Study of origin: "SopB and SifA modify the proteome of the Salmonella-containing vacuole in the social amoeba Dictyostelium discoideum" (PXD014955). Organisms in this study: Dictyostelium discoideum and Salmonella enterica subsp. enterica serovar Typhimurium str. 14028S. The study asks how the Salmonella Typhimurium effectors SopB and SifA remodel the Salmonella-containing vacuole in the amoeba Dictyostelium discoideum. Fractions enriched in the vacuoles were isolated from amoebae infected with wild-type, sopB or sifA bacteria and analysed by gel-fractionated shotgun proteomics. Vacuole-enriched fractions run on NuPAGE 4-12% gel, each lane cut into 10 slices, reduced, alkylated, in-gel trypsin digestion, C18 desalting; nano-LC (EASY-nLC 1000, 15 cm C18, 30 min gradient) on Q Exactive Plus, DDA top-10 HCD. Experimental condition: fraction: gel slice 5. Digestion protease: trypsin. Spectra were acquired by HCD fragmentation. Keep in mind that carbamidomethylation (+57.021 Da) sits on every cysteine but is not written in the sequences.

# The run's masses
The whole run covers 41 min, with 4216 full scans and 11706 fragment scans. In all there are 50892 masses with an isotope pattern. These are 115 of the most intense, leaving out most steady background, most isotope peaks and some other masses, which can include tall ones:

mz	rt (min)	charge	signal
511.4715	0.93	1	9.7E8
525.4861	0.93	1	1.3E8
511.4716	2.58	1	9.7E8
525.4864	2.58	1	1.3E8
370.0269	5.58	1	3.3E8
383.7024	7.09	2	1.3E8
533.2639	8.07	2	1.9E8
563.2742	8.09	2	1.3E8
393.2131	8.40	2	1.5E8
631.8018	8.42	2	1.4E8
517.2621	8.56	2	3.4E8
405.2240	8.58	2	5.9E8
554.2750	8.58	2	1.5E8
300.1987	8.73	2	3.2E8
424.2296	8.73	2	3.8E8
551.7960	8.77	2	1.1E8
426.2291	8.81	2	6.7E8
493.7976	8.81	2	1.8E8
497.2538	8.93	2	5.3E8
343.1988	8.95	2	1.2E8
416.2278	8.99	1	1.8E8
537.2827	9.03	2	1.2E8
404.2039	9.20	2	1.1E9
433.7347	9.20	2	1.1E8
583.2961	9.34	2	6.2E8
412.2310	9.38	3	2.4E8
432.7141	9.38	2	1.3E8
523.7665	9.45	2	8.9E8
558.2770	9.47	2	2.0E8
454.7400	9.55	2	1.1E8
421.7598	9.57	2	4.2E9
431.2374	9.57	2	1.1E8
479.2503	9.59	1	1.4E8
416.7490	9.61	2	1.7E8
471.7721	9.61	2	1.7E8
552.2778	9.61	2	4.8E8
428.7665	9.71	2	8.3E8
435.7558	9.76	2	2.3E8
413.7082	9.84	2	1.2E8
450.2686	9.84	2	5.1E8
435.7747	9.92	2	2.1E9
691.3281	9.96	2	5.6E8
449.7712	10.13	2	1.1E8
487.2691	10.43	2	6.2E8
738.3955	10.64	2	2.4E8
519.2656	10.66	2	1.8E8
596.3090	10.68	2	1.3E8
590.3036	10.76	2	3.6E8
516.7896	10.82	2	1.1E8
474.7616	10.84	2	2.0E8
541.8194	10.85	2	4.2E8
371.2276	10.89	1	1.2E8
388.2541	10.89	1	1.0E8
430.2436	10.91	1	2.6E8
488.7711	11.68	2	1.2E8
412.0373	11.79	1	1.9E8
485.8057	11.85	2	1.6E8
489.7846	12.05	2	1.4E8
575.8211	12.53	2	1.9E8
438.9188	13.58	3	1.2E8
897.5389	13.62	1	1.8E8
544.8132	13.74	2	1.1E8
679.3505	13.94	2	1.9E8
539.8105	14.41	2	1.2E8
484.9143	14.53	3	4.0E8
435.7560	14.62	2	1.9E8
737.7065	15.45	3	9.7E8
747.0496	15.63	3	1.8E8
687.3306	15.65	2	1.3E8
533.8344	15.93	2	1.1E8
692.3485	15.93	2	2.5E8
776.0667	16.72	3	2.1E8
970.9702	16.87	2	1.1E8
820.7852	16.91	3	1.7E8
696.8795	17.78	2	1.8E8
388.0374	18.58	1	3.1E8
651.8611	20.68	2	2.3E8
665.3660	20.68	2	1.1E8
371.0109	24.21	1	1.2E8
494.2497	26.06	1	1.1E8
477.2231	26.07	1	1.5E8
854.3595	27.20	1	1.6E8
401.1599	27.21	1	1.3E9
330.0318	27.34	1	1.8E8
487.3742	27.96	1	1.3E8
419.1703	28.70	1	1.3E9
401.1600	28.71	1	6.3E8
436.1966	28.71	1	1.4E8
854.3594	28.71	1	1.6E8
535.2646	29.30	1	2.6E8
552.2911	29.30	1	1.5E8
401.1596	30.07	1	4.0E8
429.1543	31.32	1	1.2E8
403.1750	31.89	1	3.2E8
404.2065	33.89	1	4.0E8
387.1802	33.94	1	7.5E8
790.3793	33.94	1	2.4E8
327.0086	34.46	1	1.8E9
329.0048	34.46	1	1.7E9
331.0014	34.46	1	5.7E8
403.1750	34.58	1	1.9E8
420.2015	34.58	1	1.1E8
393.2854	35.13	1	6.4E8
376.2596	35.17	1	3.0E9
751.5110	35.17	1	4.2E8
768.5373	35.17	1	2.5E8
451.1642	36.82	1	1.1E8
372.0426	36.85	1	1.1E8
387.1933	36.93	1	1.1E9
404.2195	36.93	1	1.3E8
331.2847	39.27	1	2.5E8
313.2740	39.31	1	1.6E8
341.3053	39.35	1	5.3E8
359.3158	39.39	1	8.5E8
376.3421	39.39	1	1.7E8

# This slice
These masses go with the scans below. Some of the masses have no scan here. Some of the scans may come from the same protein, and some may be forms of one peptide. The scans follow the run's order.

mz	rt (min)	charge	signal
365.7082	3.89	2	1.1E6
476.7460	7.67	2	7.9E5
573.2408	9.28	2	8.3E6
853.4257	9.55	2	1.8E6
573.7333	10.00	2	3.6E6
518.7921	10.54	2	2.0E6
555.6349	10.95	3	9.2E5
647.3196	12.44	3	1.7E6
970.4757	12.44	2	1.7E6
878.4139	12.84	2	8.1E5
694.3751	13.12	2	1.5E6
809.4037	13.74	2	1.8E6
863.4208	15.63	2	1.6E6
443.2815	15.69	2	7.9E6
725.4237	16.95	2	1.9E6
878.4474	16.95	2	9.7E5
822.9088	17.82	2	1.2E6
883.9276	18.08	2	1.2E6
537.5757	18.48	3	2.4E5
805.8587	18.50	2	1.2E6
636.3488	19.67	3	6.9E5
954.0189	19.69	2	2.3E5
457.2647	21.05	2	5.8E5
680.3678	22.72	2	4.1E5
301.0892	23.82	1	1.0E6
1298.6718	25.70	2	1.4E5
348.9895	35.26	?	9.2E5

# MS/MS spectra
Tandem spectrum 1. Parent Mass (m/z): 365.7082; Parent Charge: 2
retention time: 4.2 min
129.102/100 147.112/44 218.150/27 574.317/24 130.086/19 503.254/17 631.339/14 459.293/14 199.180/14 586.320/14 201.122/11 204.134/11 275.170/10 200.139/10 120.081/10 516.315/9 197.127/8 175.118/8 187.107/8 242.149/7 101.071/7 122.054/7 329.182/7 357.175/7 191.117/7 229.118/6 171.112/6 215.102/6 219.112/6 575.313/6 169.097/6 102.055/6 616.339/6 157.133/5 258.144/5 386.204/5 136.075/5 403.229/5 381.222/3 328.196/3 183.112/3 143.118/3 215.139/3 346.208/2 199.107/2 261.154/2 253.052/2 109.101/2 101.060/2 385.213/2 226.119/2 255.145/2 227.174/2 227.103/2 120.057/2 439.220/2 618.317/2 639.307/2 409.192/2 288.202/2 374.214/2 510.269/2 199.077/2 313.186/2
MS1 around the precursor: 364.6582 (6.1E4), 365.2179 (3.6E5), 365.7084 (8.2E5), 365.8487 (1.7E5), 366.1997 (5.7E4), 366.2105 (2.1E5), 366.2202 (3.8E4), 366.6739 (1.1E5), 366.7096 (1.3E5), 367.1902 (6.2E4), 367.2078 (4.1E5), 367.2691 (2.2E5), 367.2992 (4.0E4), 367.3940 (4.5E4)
What each peak is: {"147.11": "y1 +K", "218.15": "y2 +A", "275.17": "y3 +G", "346.21": "y4 +A", "516.32": "y6 +VA", "631.34": "y7 +D", "215.10": "b2 +VD", "129.10": "y1-H2O", "130.09": "y1-NH3", "200.14": "y2-H2O", "201.12": "y2-NH3", "258.14": "y3-NH3", "328.20": "y4-H2O", "329.18": "y4-NH3", "187.11": "a2", "242.15": "int VAA", "357.18": "int DVAA"}
Ranked matches:
#1 VDVAAGAK (prob. 90%)

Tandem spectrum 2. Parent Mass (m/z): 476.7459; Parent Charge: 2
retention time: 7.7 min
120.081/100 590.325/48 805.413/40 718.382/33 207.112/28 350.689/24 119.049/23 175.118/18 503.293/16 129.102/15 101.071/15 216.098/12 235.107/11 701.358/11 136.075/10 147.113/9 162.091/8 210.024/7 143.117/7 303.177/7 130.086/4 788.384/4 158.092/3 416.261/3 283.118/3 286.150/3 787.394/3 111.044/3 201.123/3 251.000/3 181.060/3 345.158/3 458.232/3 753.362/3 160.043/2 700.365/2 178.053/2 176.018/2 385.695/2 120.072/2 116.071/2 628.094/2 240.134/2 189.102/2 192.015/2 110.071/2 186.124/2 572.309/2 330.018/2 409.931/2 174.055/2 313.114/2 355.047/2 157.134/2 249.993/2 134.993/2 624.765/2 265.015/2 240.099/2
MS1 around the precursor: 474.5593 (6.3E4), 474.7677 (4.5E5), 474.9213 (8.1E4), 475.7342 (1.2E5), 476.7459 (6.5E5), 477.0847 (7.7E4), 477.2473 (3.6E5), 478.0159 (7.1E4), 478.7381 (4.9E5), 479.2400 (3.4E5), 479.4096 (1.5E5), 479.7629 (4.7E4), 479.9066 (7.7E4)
What each peak is: {"175.12": "y1 +R", "303.18": "y2 +Q", "416.26": "y3 +L", "503.29": "y4 +S", "590.33": "y5 +S", "718.38": "y6 +Q", "805.41": "y7 +S", "235.11": "b2 +FS", "158.09": "y1-NH3", "286.15": "y2-NH3", "572.31": "y5-H2O", "701.36": "y6-NH3", "350.69": "y6-H2O²⁺", "788.38": "y7-NH3", "345.16": "b3-H2O", "207.11": "a2", "201.12": "int SL", "216.10": "int SQ", "101.07": "Q immonium", "120.08": "F immonium"}
Ranked matches:
#1 FSQSSLQR (prob. 99%)

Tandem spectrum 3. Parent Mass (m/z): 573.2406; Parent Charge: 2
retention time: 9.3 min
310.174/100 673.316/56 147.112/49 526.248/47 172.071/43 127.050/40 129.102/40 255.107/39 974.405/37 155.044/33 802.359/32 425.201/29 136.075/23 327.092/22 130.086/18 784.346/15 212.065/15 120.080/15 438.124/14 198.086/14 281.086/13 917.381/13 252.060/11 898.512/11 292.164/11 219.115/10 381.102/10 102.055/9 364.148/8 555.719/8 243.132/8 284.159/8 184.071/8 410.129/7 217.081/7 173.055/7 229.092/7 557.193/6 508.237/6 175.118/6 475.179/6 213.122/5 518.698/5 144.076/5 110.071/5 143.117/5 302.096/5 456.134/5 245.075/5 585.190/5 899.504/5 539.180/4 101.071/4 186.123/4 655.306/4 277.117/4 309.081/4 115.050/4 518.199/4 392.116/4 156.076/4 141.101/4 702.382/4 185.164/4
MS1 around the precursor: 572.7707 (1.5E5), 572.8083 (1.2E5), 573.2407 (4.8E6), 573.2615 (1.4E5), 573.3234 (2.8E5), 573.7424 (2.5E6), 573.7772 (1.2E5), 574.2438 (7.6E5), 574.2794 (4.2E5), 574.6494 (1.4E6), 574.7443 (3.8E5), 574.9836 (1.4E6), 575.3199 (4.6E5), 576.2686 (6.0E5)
What each peak is: {"147.11": "y1 +K", "310.17": "y2 +Y", "425.20": "y3 +D", "526.25": "y4 +T", "673.32": "y5 +F", "802.36": "y6 +E", "917.38": "y7 +D", "974.41": "y8 +G", "172.07": "b2 +GN", "229.09": "b3 +G", "129.10": "y1-H2O", "130.09": "y1-NH3", "292.16": "y2-H2O", "508.24": "y4-H2O", "655.31": "y5-H2O", "784.35": "y6-H2O", "155.04": "b2-NH3", "212.07": "b3-NH3", "327.09": "b4-NH3", "456.13": "b5-NH3", "144.08": "a2", "173.06": "int GD", "217.08": "int TD", "245.08": "int DE", "277.12": "int EF", "302.10": "int GDE", "364.15": "int FTD", "102.06": "E immonium", "120.08": "F immonium", "136.08": "Y immonium"}
Ranked matches:
#1 GNGDEFTDYK (prob. 99%)

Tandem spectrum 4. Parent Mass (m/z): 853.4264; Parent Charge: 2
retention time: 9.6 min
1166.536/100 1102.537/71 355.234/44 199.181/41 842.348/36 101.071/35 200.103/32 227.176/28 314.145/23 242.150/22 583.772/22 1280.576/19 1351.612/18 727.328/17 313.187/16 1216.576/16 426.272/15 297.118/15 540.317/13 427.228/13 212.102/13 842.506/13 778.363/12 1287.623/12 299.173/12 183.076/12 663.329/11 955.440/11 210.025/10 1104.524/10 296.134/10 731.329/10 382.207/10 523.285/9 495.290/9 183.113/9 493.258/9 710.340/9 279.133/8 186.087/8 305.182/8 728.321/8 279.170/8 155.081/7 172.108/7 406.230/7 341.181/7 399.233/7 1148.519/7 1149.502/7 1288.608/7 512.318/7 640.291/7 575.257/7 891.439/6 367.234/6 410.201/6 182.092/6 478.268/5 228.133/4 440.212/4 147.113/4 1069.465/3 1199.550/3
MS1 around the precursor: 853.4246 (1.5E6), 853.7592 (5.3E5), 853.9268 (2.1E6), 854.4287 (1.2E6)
What each peak is: {"147.11": "y1 +K", "305.18": "y3 +GT", "406.23": "y4 +T", "493.26": "y5 +S", "640.29": "y6 +M[Oxidation]", "727.33": "y7 +S", "842.35": "y8 +D", "955.44": "y9 +I", "1166.54": "y11 +PN", "583.77": "y11²⁺", "1280.58": "y12 +N", "1351.61": "y13 +A", "227.18": "b2 +IL", "355.23": "b3 +Q", "426.27": "b4 +A", "540.32": "b5 +N", "663.33": "y7-CH4SO", "891.44": "y9-CH4SO", "1102.54": "y11-CH4SO", "1148.52": "y11-H2O", "1149.50": "y11-NH3", "575.26": "y11-NH3²⁺", "1216.58": "y12-CH4SO", "1287.62": "y13-CH4SO", "731.33": "y14-H2O²⁺", "523.29": "b5-NH3", "199.18": "a2", "512.32": "a5", "172.11": "int QA-CO", "186.09": "int AN", "200.10": "int QA", "212.10": "int NP", "228.13": "int NI", "242.15": "int LQ", "313.19": "int LQA", "314.15": "int QAN", "427.23": "int LQAN", "440.21": "int PNID", "101.07": "Q immonium"}
Ranked matches:
#1 ILQANPNIDSM[Oxidation]STGTK (prob. 99%)

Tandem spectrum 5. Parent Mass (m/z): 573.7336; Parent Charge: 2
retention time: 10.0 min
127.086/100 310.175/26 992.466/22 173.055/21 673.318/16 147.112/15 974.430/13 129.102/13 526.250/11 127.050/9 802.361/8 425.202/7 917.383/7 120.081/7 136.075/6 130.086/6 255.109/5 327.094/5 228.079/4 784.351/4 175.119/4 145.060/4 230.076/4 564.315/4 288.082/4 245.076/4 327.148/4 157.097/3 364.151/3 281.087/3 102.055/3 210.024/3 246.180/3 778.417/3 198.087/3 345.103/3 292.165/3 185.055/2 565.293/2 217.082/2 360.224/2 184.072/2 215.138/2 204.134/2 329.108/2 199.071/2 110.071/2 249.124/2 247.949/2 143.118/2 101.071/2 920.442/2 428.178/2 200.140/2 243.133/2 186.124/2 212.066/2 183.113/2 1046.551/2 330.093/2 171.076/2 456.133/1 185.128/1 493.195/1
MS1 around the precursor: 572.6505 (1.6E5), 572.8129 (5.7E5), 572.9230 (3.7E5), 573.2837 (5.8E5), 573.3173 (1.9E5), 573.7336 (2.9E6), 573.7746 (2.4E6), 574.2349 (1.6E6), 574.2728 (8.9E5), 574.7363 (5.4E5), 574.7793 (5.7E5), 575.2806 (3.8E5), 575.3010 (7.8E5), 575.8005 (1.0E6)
Relative to scan 3, the neutral mass is about 0.99 Da heavier. Shared peaks include that scan's y1, y2, y3, y4, y5, y6 and y7. Moved by the same mass: scan 3's b2 to 173.06, b3 to 230.08.
What each peak is: {"147.11": "y1 +K", "310.18": "y2 +Y", "425.20": "y3 +D", "526.25": "y4 +T", "673.32": "y5 +F", "802.36": "y6 +E", "917.38": "y7 +D", "173.06": "b2 +GN[Deamidated]", "230.08": "b3 +G", "345.10": "b4 +D", "129.10": "y1-H2O", "130.09": "y1-NH3", "292.17": "y2-H2O", "784.35": "y6-H2O", "212.07": "b3-H2O", "327.09": "b4-H2O", "456.13": "b5-H2O", "145.06": "a2", "288.08": "int N[Deamidated]GD", "364.15": "int FTD", "493.20": "int DEFT", "102.06": "E immonium", "120.08": "F immonium", "136.08": "Y immonium"}
Ranked matches:
#1 GN[Deamidated]GDEFTDYK (prob. 98%)

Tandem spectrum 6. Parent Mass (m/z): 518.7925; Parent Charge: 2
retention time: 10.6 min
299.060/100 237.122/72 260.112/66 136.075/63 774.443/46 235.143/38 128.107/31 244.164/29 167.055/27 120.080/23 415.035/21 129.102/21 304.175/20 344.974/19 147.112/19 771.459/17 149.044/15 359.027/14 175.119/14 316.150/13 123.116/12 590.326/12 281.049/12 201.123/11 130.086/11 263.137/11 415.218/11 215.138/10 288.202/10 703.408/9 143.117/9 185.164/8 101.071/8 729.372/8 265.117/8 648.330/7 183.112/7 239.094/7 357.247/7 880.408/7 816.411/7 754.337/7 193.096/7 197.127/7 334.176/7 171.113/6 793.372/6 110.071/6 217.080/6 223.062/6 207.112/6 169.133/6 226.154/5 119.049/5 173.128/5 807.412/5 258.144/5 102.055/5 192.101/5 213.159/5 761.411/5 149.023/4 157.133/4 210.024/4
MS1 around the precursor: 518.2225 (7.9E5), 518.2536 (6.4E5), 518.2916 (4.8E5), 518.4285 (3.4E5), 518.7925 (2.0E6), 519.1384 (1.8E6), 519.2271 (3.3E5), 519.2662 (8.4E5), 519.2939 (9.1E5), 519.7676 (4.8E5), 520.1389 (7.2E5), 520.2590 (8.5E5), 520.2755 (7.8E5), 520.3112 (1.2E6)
What each peak is: {"175.12": "y1 +R", "590.33": "y5", "703.41": "y6 +L", "774.44": "y7 +A", "263.14": "b2 +YV", "334.18": "b3 +A", "235.14": "a2", "136.08": "Y immonium"}
Ranked matches:
#1 YVALNTLSR (prob. 95%)

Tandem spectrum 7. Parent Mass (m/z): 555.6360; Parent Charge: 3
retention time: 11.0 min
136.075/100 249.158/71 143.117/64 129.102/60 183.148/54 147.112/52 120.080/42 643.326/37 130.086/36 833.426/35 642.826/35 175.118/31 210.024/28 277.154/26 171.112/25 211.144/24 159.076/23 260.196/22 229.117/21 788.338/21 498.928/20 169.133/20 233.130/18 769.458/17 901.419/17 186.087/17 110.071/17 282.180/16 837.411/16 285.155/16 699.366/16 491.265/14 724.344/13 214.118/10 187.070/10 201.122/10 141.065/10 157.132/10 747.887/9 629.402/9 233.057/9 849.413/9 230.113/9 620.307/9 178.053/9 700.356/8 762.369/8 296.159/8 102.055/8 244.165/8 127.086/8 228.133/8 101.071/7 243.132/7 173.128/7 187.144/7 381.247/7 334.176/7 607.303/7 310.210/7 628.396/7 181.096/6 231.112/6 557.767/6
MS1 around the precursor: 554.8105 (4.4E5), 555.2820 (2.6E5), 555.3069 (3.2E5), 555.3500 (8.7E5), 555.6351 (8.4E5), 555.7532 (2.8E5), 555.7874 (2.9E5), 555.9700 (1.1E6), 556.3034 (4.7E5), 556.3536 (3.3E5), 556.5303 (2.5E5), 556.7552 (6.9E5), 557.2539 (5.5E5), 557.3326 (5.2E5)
What each peak is: {"175.12": "y1 +R", "788.34": "y6", "901.42": "y7 +I", "557.77": "y9²⁺ +NV", "607.30": "y10²⁺ +V", "642.83": "y11²⁺ +A", "699.37": "y12²⁺ +L", "747.89": "y13²⁺ +P", "498.93": "y13³⁺", "171.11": "b2 +AV", "381.25": "b4 +PL", "724.34": "y6-CH4SO", "143.12": "a2", "101.07": "Q immonium", "110.07": "H immonium", "643.33": "y11²⁺+i"}
Ranked matches:
#1 AVPLAVNVISHNM[Oxidation]QR (prob. 99%)

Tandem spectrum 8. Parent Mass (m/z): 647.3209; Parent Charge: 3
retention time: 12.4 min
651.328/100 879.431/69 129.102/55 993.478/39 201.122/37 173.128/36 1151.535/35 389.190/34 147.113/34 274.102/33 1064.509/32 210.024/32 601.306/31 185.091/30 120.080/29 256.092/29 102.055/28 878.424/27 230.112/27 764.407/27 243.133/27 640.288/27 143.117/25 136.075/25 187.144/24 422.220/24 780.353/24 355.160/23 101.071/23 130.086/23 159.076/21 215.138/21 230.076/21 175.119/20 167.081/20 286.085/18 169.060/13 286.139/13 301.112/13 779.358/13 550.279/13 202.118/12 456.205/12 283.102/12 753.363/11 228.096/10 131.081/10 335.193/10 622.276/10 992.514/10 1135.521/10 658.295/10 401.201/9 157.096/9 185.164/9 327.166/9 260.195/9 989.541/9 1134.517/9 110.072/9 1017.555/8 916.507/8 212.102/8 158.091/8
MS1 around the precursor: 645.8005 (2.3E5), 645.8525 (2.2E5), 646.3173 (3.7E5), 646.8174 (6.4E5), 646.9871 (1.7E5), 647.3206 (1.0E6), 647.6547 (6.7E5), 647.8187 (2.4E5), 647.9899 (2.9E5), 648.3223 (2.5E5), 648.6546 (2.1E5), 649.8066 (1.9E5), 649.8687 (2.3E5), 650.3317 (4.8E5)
What each peak is: {"147.11": "y1 +K", "335.19": "y3 +ST", "422.22": "y4 +S", "550.28": "y5 +Q", "651.33": "y6 +T", "764.41": "y7 +I", "879.43": "y8 +D", "993.48": "y9 +N", "1064.51": "y10 +A", "1151.54": "y11 +S", "274.10": "b3 +DGT", "129.10": "y1-H2O", "130.09": "y1-NH3", "1134.52": "y11-NH3", "256.09": "b3-H2O", "355.16": "b4-H2O", "456.21": "b5-H2O", "658.30": "b7-H2O", "301.11": "int AND", "101.07": "Q immonium", "1135.52": "y11-NH3+i"}
Ranked matches:
#1 DGTVTTTISANDITQSSTK (prob. 99%)

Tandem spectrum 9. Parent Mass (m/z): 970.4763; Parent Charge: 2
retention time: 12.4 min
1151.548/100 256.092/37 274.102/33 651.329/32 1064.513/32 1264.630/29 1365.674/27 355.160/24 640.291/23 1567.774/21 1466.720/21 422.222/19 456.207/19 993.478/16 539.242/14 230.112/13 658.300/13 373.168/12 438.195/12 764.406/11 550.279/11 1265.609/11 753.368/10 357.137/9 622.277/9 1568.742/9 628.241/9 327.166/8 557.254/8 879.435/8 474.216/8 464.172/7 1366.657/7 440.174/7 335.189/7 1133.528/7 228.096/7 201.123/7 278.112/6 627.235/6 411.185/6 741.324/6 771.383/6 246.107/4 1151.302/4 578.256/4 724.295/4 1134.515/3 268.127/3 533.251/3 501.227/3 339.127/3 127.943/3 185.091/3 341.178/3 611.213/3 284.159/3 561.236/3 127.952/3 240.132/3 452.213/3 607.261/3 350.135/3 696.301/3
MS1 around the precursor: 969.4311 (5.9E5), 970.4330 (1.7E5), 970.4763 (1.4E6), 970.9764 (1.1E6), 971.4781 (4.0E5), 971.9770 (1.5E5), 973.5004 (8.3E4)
Same neutral mass as scan 8, in a different charge state and at about the same time. Recurring here: scan 8's y4, y5, y6, y7, y8, y9, y10 and y11.
What each peak is: {"335.19": "y3 +STK", "422.22": "y4 +S", "550.28": "y5 +Q", "651.33": "y6 +T", "764.41": "y7 +I", "879.44": "y8 +D", "993.48": "y9 +N", "1064.51": "y10 +A", "1151.55": "y11 +S", "1264.63": "y12 +I", "1365.67": "y13 +T", "1466.72": "y14 +T", "1567.77": "y15 +T", "274.10": "b3 +DGT", "373.17": "b4 +V", "474.22": "b5 +T", "533.25": "y5-NH3", "1133.53": "y11-H2O", "1134.52": "y11-NH3", "256.09": "b3-H2O", "355.16": "b4-H2O", "456.21": "b5-H2O", "557.25": "b6-H2O", "658.30": "b7-H2O", "771.38": "b8-H2O", "246.11": "a3", "201.12": "int TV", "230.11": "int TQ"}
Ranked matches:
#1 DGTVTTTISANDITQSSTK (prob. 99%)

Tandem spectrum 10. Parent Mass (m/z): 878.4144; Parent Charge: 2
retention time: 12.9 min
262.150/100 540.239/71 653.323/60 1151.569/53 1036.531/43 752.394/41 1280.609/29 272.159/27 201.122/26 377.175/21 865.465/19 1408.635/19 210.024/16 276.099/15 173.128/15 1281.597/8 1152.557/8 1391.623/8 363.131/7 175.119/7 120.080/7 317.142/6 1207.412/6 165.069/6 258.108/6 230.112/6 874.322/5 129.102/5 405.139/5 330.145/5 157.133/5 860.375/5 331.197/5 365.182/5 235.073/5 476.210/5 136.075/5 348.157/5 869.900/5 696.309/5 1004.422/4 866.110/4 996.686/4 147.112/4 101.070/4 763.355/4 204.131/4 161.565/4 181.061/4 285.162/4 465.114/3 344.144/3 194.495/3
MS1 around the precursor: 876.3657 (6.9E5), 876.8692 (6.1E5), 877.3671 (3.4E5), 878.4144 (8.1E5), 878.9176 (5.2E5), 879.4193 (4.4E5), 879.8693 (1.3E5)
What each peak is: {"175.12": "y1 +R", "262.15": "y2 +S", "377.18": "y3 +D", "540.24": "y4 +Y", "653.32": "y5 +I", "752.39": "y6 +V", "865.47": "y7 +L", "1036.53": "y9 +GN", "1151.57": "y10 +D", "1280.61": "y11 +E", "201.12": "b2 +LS", "348.16": "b3 +M[Oxidation]", "476.21": "b4 +Q", "1004.42": "b9", "1391.62": "y12-NH3", "696.31": "y12-NH3²⁺", "330.15": "b3-H2O", "874.32": "b8-NH3", "173.13": "a2", "869.90": "precursor-NH3²⁺", "230.11": "int QE-CO", "235.07": "int SM[Oxidation]", "258.11": "int QE", "276.10": "int M[Oxidation]Q", "363.13": "int SM[Oxidation]Q", "405.14": "int M[Oxidation]QE", "101.07": "Q immonium", "136.08": "Y immonium"}
Ranked matches:
#1 LSM[Oxidation]QEDGNLVIYDSR (prob. 99%)

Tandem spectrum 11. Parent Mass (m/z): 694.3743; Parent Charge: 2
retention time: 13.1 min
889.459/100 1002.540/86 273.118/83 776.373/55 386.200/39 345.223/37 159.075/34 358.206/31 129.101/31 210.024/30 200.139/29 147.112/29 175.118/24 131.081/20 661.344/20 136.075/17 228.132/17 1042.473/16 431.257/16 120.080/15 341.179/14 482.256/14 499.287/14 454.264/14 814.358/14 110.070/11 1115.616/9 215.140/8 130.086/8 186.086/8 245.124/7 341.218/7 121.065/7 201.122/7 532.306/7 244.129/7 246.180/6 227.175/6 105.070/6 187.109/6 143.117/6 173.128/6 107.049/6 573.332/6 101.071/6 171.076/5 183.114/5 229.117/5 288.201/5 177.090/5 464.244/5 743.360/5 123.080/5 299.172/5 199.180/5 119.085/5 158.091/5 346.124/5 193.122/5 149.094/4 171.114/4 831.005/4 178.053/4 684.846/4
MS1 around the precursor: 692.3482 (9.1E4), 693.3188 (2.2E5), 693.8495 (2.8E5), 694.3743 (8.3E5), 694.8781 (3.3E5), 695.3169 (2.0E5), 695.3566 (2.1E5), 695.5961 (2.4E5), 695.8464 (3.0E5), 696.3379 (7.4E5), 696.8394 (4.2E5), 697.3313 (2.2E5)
What each peak is: {"147.11": "y1 +K", "246.18": "y2 +V", "431.26": "y4 +GQ", "532.31": "y5 +T", "661.34": "y6 +E", "776.37": "y7 +D", "889.46": "y8 +L", "1002.54": "y9 +L", "1115.62": "y10 +I", "159.08": "b2 +SA", "273.12": "b3 +N", "386.20": "b4 +I", "499.29": "b5 +L", "129.10": "y1-H2O", "130.09": "y1-NH3", "482.26": "b5-NH3", "131.08": "a2", "245.12": "a3", "358.21": "a4", "158.09": "int AN-CO", "186.09": "int AN", "199.18": "int IL-CO", "200.14": "int NI-CO", "201.12": "int LD-CO", "227.18": "int IL", "228.13": "int NI", "229.12": "int LD", "299.17": "int ANI", "341.22": "int NIL", "346.12": "int DET", "101.07": "Q immonium"}
Ranked matches:
#1 SANILLDETGQVK (prob. 99%)

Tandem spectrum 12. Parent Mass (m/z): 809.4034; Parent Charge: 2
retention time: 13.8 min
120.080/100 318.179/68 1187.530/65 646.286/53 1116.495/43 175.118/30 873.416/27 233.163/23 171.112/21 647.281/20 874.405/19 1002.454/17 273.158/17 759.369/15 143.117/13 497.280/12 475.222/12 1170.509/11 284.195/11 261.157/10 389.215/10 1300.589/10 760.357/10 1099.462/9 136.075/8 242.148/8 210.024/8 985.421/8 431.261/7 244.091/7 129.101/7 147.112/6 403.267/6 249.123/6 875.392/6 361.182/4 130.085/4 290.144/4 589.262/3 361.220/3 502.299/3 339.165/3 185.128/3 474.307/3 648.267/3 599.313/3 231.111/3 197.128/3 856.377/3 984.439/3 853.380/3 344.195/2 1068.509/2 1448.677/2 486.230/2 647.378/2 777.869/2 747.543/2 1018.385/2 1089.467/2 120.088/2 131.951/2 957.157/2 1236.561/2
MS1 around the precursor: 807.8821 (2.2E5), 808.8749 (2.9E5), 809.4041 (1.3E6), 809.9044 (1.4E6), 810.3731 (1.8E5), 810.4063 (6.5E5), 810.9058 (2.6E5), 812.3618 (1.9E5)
What each peak is: {"175.12": "y1 +R", "290.14": "y2 +D", "361.18": "y3 +A", "475.22": "y4 +N", "589.26": "y5 +N", "646.29": "y6 +G", "759.37": "y7 +I", "873.42": "y8 +N", "1002.45": "y9 +Q[Deamidated]", "1116.50": "y10 +N", "1187.53": "y11 +A", "171.11": "b2 +GL", "318.18": "b3 +F", "431.26": "b4 +I", "502.30": "b5 +A", "984.44": "y9-H2O", "985.42": "y9-NH3", "1099.46": "y10-NH3", "1170.51": "y11-NH3", "599.31": "b6-NH3", "143.12": "a2", "403.27": "a4", "474.31": "a5", "185.13": "int IA", "233.16": "int LF-CO", "244.09": "int NQ[Deamidated]", "261.16": "int LF", "120.08": "F immonium"}
Ranked matches:
#1 GLFIANQ[Deamidated]NIGNNADR (prob. 75%)
#2 GLFIANQN[Deamidated]IGNNADR (prob. 25%)

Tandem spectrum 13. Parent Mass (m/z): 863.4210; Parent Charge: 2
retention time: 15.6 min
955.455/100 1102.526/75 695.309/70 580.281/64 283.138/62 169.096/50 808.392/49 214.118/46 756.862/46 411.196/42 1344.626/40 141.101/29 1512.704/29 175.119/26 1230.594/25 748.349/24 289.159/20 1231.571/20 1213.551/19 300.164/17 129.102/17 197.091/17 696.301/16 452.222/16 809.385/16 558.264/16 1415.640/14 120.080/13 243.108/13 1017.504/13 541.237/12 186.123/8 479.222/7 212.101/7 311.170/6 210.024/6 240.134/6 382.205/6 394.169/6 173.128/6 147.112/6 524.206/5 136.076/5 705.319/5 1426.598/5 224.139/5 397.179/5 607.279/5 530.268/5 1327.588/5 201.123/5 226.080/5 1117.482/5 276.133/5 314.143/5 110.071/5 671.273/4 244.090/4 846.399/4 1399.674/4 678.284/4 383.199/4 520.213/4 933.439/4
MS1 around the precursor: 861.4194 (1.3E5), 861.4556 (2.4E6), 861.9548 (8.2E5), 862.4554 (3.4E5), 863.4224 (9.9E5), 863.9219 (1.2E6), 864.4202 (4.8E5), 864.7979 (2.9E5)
What each peak is: {"175.12": "y1 +R", "289.16": "y2 +N", "452.22": "y3 +Y", "580.28": "y4 +Q", "695.31": "y5 +D", "808.39": "y6 +I", "955.46": "y7 +F", "1102.53": "y8 +F", "1230.59": "y9 +Q", "1344.63": "y10 +N", "1512.70": "y12 +PA", "756.86": "y12²⁺", "214.12": "b2 +VN", "311.17": "b3 +P", "382.21": "b4 +A", "678.28": "y5-NH3", "1213.55": "y9-NH3", "1327.59": "y10-NH3", "748.35": "y12-NH3²⁺", "197.09": "b2-NH3", "479.22": "b5-NH3", "607.28": "b6-NH3", "186.12": "a2", "141.10": "int PA-CO", "169.10": "int PA", "212.10": "int NP", "243.11": "int NQ", "244.09": "int DQ", "276.13": "int QF", "283.14": "int NPA", "314.14": "int ANQ", "397.18": "int NPAN", "411.20": "int PANQ", "558.26": "int PANQF", "120.08": "F immonium", "136.08": "Y immonium"}
Ranked matches:
#1 VNPANQFFIDQYNR (prob. 99%)

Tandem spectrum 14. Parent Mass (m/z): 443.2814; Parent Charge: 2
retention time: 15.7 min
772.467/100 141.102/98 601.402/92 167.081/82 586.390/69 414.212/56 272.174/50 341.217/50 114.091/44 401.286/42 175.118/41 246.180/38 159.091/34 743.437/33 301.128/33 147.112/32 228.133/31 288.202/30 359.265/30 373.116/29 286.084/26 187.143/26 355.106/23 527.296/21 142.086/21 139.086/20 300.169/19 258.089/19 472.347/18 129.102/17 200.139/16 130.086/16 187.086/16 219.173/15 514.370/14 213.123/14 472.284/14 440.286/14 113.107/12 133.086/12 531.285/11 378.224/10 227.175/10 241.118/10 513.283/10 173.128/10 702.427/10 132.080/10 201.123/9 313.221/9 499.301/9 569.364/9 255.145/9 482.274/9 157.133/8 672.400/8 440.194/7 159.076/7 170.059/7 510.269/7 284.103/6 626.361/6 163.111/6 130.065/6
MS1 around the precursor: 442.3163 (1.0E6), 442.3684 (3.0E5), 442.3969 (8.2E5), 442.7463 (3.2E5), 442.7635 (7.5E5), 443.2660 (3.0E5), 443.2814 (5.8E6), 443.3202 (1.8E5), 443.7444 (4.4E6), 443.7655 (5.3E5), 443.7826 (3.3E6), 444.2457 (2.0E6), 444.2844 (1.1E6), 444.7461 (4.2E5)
What each peak is: {"147.11": "y1 +K", "246.18": "y2 +V", "359.27": "y3 +L", "472.35": "y4 +L", "586.39": "y5 +N", "772.47": "y6 +W", "300.17": "b2 +IW", "414.21": "b3 +N", "527.30": "b4 +L", "129.10": "y1-H2O", "130.09": "y1-NH3", "569.36": "y5-NH3", "378.22": "y6-NH3²⁺", "510.27": "b4-NH3", "272.17": "a2", "499.30": "a4", "341.22": "int NLL", "440.29": "int NLLV", "159.09": "W immonium"}
Ranked matches:
#1 IWNLLVK (prob. 99%)

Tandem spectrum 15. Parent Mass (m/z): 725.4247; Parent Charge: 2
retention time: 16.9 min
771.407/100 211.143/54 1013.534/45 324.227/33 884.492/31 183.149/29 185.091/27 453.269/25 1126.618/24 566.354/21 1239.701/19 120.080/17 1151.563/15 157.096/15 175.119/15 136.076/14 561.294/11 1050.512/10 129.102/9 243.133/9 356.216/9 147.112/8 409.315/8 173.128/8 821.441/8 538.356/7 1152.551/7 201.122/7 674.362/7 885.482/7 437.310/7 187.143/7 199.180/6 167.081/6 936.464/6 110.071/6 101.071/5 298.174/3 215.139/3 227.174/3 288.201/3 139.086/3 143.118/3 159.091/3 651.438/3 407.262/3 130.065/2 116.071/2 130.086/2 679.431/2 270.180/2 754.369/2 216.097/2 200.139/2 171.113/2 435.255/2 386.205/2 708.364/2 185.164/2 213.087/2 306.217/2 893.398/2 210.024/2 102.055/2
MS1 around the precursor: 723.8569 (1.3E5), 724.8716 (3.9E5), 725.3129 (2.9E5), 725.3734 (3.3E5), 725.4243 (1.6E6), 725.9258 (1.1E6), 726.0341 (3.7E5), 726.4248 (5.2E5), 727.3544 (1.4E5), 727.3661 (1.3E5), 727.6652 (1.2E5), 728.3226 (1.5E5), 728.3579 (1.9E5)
What each peak is: {"175.12": "y1 +R", "674.36": "y6", "771.41": "y7 +P", "386.21": "y7²⁺", "884.49": "y8 +I", "1013.53": "y9 +E", "1126.62": "y10 +I", "1239.70": "y11 +L", "211.14": "b2 +LP", "324.23": "b3 +L", "437.31": "b4 +I", "566.35": "b5 +E", "679.43": "b6 +I", "306.22": "b3-H2O", "183.15": "a2", "409.32": "a4", "538.36": "a5", "651.44": "a6", "157.10": "int PS-CO", "167.08": "int PS-H2O", "185.09": "int PS", "199.18": "int LI-CO", "215.14": "int IE-CO", "227.17": "int LI", "243.13": "int IE", "298.17": "int IPS", "356.22": "int LIE", "453.27": "int PLIE", "102.06": "E immonium"}
Ranked matches:
#1 LPLIEIPSNNIAR (prob. 99%)

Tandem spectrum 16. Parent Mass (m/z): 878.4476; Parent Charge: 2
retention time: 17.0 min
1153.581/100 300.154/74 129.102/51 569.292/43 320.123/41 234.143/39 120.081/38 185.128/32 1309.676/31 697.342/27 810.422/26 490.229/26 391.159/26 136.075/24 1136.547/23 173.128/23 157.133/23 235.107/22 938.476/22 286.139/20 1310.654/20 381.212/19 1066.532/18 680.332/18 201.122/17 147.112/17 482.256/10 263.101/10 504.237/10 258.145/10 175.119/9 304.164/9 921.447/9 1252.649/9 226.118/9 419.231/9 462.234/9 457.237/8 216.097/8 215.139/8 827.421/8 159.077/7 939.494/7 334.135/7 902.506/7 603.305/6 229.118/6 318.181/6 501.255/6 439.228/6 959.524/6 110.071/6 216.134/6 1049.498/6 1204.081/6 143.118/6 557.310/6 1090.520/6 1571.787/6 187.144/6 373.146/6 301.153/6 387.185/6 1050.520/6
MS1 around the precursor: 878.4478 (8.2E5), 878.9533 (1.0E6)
What each peak is: {"147.11": "y1 +K", "234.14": "y2 +S", "381.21": "y3 +F", "482.26": "y4 +T", "569.29": "y5 +S", "697.34": "y6 +Q", "810.42": "y7 +I", "938.48": "y8 +Q", "1066.53": "y9 +Q", "1153.58": "y10 +S", "1252.65": "y11 +V", "1309.68": "y12 +G", "1571.79": "y14 +DF", "185.13": "b2 +IA", "300.15": "b3 +D", "504.24": "b5 +FG", "603.31": "b6 +V", "129.10": "y1-H2O", "216.13": "y2-H2O", "680.33": "y6-NH3", "1136.55": "y10-NH3", "157.13": "a2", "216.10": "int SQ", "235.11": "int FS", "263.10": "int DF", "304.16": "int FGV", "320.12": "int DFG", "334.14": "int ADF", "391.16": "int ADFG", "457.24": "int SQQI", "120.08": "F immonium"}
Ranked matches:
#1 IADFGVSQQIQSTFSK (prob. 99%)

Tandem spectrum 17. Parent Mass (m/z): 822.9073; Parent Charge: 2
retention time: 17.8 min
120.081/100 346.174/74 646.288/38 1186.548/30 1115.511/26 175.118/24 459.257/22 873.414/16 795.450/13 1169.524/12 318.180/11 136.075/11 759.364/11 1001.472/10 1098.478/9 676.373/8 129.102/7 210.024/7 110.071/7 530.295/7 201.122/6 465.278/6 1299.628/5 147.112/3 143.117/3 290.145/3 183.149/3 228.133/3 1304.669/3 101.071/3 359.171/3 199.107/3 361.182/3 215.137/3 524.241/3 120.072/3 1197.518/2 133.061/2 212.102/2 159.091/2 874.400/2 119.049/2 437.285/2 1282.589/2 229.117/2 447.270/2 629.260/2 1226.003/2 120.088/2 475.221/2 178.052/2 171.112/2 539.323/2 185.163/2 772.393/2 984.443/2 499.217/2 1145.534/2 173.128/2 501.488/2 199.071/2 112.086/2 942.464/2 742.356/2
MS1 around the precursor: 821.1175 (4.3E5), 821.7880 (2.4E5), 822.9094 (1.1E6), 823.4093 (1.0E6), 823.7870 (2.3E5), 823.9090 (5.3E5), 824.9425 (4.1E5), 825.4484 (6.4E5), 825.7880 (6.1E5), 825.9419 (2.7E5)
What each peak is: {"175.12": "y1 +R", "290.15": "y2 +D", "361.18": "y3 +A", "475.22": "y4 +N", "646.29": "y6 +GN", "759.36": "y7 +I", "873.41": "y8 +N", "1001.47": "y9 +Q", "1115.51": "y10 +N", "1186.55": "y11 +A", "1299.63": "y12 +I", "199.11": "b2 +[Formyl]-GL", "346.17": "b3 +F", "459.26": "b4 +I", "530.30": "b5 +A", "772.39": "b7 +NQ", "629.26": "y6-NH3", "984.44": "y9-NH3", "1098.48": "y10-NH3", "1169.52": "y11-NH3", "171.11": "a2", "318.18": "a3", "228.13": "int NI", "101.07": "Q immonium", "112.09": "R-NH3 immonium", "120.08": "F immonium"}
Ranked matches:
#1 [Formyl]-GLFIANQNIGNNADR (prob. 90%)

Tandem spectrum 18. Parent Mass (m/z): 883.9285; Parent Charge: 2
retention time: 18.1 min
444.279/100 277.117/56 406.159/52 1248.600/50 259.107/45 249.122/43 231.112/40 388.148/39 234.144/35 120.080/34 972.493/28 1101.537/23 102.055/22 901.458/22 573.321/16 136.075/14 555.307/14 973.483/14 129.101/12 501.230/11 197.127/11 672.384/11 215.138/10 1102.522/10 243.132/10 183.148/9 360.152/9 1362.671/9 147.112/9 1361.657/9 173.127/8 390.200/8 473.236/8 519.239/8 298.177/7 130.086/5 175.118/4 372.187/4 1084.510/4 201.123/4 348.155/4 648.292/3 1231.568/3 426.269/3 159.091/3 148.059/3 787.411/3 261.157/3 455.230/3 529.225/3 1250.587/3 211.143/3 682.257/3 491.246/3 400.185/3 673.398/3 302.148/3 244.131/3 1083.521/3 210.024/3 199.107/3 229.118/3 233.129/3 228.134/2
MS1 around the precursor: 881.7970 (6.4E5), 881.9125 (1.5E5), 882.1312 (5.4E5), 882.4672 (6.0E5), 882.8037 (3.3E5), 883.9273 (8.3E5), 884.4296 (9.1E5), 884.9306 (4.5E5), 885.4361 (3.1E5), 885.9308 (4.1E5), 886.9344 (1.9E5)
What each peak is: {"147.11": "y1 +K", "234.14": "y2 +S", "444.28": "y4 +PI", "573.32": "y5 +E", "672.38": "y6 +V", "787.41": "y7 +D", "901.46": "y8 +N", "972.49": "y9 +A", "1101.54": "y10 +E", "1248.60": "y11 +F", "277.12": "b2 +EF", "406.16": "b3 +E", "519.24": "b4 +I", "129.10": "y1-H2O", "130.09": "y1-NH3", "426.27": "y4-H2O", "555.31": "y5-H2O", "1083.52": "y10-H2O", "1084.51": "y10-NH3", "1231.57": "y11-NH3", "259.11": "b2-H2O", "388.15": "b3-H2O", "501.23": "b4-H2O", "648.29": "b5-H2O", "102.06": "a1", "249.12": "a2", "491.25": "a4", "173.13": "int IS-CO", "183.15": "int PI-CO", "201.12": "int IS", "211.14": "int PI", "215.14": "int EI-CO", "229.12": "int VE", "243.13": "int EI", "261.16": "int IF", "298.18": "int PIS", "348.16": "int FEA", "372.19": "int FEI-H2O", "390.20": "int FEI", "120.08": "F immonium"}
Ranked matches:
#1 EFEIFEANDVEPISK (prob. 99%)

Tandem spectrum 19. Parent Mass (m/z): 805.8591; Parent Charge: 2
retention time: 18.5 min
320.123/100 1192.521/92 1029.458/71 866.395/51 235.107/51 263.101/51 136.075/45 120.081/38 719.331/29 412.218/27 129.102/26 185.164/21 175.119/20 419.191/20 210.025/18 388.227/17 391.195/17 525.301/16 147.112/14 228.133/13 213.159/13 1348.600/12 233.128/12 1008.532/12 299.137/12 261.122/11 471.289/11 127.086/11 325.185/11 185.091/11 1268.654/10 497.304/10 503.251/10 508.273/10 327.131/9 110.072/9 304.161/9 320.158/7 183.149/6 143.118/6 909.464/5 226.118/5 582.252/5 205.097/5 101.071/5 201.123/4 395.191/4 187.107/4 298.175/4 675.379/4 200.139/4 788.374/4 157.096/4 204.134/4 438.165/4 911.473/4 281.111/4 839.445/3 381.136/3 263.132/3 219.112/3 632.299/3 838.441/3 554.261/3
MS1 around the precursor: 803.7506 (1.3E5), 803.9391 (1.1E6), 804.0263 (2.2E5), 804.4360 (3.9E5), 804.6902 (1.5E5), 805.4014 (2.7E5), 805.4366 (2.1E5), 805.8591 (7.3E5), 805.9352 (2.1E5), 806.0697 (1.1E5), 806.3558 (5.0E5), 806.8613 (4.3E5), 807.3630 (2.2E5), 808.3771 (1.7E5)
What each peak is: {"175.12": "y1 +R", "388.23": "y3 +VN", "503.25": "y4 +D", "632.30": "y5 +E", "719.33": "y6 +S", "866.40": "y7 +F", "1029.46": "y8 +Y", "1192.52": "y9 +Y", "1348.60": "y11 +GV", "263.10": "b2 +DF", "320.12": "b3 +G", "419.19": "b4 +V", "582.25": "b5 +Y", "235.11": "a2", "391.20": "a4", "554.26": "a5", "129.10": "int GV-CO", "157.10": "int GV", "205.10": "int FG", "299.14": "int YY-CO", "320.16": "int GVY", "327.13": "int YY", "120.08": "F immonium", "136.08": "Y immonium"}
Ranked matches:
#1 DFGVYYFSEDVNR (prob. 99%)
Probably mixed in: LVEPYVAYGFPNLK, charge 2, m/z 805.44; its peaks: y1 147.11, b2 213.16, y4 471.29, y6 675.38, y7 838.44, y11 1268.65

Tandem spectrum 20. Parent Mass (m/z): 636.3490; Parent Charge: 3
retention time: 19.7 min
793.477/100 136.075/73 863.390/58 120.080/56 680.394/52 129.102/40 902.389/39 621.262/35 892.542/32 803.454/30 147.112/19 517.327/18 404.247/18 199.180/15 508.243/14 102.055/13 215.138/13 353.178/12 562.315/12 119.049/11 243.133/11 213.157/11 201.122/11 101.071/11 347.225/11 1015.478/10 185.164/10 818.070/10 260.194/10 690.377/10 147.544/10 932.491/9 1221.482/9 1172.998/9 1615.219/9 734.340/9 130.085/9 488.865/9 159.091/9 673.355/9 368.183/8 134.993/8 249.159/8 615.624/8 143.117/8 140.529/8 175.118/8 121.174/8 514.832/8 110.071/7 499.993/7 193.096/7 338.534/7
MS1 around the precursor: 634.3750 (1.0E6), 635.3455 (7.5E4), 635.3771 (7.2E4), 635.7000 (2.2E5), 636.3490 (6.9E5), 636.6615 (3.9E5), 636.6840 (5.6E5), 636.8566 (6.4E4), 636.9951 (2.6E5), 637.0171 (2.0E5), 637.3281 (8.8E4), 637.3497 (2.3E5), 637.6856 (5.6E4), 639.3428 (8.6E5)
What each peak is: {"147.11": "y1 +K", "260.19": "y2 +L", "347.23": "y3 +S", "404.25": "y4 +G", "517.33": "y5 +I", "680.39": "y6 +Y", "793.48": "y7 +L", "892.54": "y8 +V", "902.39": "b8", "1015.48": "b9 +L", "129.10": "y1-H2O", "130.09": "y1-NH3", "199.18": "a2", "185.16": "int LV-CO", "201.12": "int SL", "213.16": "int LV", "101.07": "Q immonium", "136.08": "Y immonium"}
Ranked matches:
#1 LIM[Oxidation]QNDGNLVLYIGSLK (prob. 99%)

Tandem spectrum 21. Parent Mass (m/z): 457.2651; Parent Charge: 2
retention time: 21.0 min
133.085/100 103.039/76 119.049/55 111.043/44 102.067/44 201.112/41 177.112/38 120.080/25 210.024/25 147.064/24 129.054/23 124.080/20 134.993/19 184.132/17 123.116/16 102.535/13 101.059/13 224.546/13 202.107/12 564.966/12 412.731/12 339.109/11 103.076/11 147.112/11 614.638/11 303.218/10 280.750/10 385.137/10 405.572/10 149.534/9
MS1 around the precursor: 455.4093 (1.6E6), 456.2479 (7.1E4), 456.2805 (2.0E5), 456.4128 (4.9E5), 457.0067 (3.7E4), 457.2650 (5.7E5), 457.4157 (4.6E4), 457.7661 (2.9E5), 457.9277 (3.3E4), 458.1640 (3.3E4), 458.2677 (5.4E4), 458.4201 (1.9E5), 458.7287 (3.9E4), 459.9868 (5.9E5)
What each peak is: none
Ranked matches: unknown

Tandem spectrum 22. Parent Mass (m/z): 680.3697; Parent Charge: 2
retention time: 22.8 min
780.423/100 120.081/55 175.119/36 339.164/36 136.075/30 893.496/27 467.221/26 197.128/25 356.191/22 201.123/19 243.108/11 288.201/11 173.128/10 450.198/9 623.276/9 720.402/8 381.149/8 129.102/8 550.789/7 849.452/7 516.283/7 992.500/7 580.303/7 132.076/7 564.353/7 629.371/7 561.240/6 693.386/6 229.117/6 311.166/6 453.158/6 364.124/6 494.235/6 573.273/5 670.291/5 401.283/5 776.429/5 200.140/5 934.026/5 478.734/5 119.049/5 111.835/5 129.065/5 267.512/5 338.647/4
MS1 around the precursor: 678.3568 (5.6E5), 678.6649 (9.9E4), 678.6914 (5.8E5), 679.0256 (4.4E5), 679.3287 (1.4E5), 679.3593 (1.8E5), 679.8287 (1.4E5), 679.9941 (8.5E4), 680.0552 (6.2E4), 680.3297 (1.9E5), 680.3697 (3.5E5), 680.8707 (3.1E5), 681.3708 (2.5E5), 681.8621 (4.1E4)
What each peak is: {"175.12": "y1 +R", "288.20": "y2 +L", "401.28": "y3 +L", "564.35": "y4 +Y", "693.39": "y5 +E", "780.42": "y6 +S", "893.50": "y7 +I", "339.16": "b3 +[Gln->pyro-Glu]-QIN", "467.22": "b4 +Q", "580.30": "b5 +I", "450.20": "b4-NH3", "197.13": "a2", "311.17": "a3", "173.13": "int IS-CO", "201.12": "int IS", "243.11": "int NQ", "356.19": "int INQ", "136.08": "Y immonium"}
Ranked matches:
#1 [Gln->pyro-Glu]-QINQISEYLLR (prob. 99%)

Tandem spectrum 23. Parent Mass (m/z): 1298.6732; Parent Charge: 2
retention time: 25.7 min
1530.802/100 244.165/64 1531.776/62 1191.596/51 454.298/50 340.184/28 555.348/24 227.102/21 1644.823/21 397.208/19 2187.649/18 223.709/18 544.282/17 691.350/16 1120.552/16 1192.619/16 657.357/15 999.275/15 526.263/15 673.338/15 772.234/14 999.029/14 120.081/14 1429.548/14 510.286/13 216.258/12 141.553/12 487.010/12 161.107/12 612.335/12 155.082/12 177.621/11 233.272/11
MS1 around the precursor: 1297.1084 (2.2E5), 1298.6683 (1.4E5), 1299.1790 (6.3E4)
What each peak is: {"244.17": "y2 +PK", "454.30": "y4 +PL", "555.35": "y5 +T", "1530.80": "y14", "1644.82": "y15 +N", "544.28": "b5", "657.36": "b6 +L", "526.26": "b5-H2O", "155.08": "int GP", "227.10": "int PE", "340.18": "int PEL", "397.21": "int LGPE", "120.08": "F immonium"}
Ranked matches:
#1 FLGPELFFNPEIASSDYLTPLPK with an M+1 precursor (prob. 90%)

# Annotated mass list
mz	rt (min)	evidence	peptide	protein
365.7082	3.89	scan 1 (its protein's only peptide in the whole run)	VDVAAGAK	pduG (rests on one peptide)
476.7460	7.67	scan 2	FSQSSLQR	ap1g1
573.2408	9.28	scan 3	GNGDEFTDYK	DD3-3
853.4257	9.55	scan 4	ILQANPNIDSM[Oxidation]STGTK	Ribosome biogenesis protein NOP53 (Q55GP6)
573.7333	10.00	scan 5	GN[Deamidated]GDEFTDYK	DD3-3
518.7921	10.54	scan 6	YVALNTLSR	ap1g1
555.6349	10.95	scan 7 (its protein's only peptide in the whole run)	AVPLAVNVISHNM[Oxidation]QR	arpC (rests on one peptide)
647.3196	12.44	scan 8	DGTVTTTISANDITQSSTK	DD3-3
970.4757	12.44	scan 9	DGTVTTTISANDITQSSTK	DD3-3
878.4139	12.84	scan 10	LSM[Oxidation]QEDGNLVIYDSR	comA
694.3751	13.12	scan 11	SANILLDETGQVK	pakH-1
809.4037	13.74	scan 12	GLFIANQ[Deamidated]NIGNNADR (site uncertain)	DD3-3
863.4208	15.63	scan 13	VNPANQFFIDQYNR	Endoglycoceramidase (Q55CF6)
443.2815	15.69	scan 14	IWNLLVK	DD3-3
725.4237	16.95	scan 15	LPLIEIPSNNIAR	swp1
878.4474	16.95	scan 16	IADFGVSQQIQSTFSK	pakH-1
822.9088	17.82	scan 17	[Formyl]-GLFIANQNIGNNADR	DD3-3
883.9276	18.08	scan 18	EFEIFEANDVEPISK	pakH-1
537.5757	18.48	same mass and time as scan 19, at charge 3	DFGVYYFSEDVNR	Endoglycoceramidase (Q55CF6)
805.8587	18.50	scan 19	DFGVYYFSEDVNR	Endoglycoceramidase (Q55CF6)
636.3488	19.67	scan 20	LIM[Oxidation]QNDGNLVLYIGSLK	comA
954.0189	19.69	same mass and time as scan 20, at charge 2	LIM[Oxidation]QNDGNLVLYIGSLK	comA
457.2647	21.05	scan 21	not assigned	-
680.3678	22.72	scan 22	[Gln->pyro-Glu]-QINQISEYLLR	swp1
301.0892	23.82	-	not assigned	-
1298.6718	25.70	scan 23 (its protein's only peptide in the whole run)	FLGPELFFNPEIASSDYLTPLPK with an M+1 precursor	arpC (rests on one peptide)
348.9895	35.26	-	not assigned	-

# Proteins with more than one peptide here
- Scans 2 and 6: 2 peptides of AP-1 complex subunit gamma (ap1g1, Q8I8U2). These scans cover residues 324-332 and 540-547 of its 895 residues.
- Scans 3, 5, 8, 9, 12, 14 and 17: 4 peptides of Protein DD3-3 (DD3-3, Q58A42). These scans cover residues 112-130, 157-171, 325-334 and 390-396 of its 616 residues.
- Scans 7 and 23: 2 peptides of Actin-related protein 3 (arpC, P42528). These scans cover residues 276-298 and 360-374 of its 418 residues.
- Scans 10 and 20: 2 peptides of Comitin (comA, Q03380). These scans cover residues 27-43 and 66-80 of its 185 residues.
- Scans 11, 16 and 18: 3 peptides of Serine/threonine-protein kinase pakH (pakH-1, Q556S2). These scans cover residues 72-86 and 166-194 of its 513 residues.
- Scans 13 and 19: 2 peptides of Endoglycoceramidase (DDB_G0270074, Q55CF6). These scans cover residues 29-42 and 181-193 of its 509 residues.
- Scans 15 and 22: 2 peptides of Dolichyl-diphosphooligosaccharide--protein glycosyltransferase subunit swp1 (swp1, Q54HG9). These scans cover residues 284-294 and 461-473 of its 685 residues.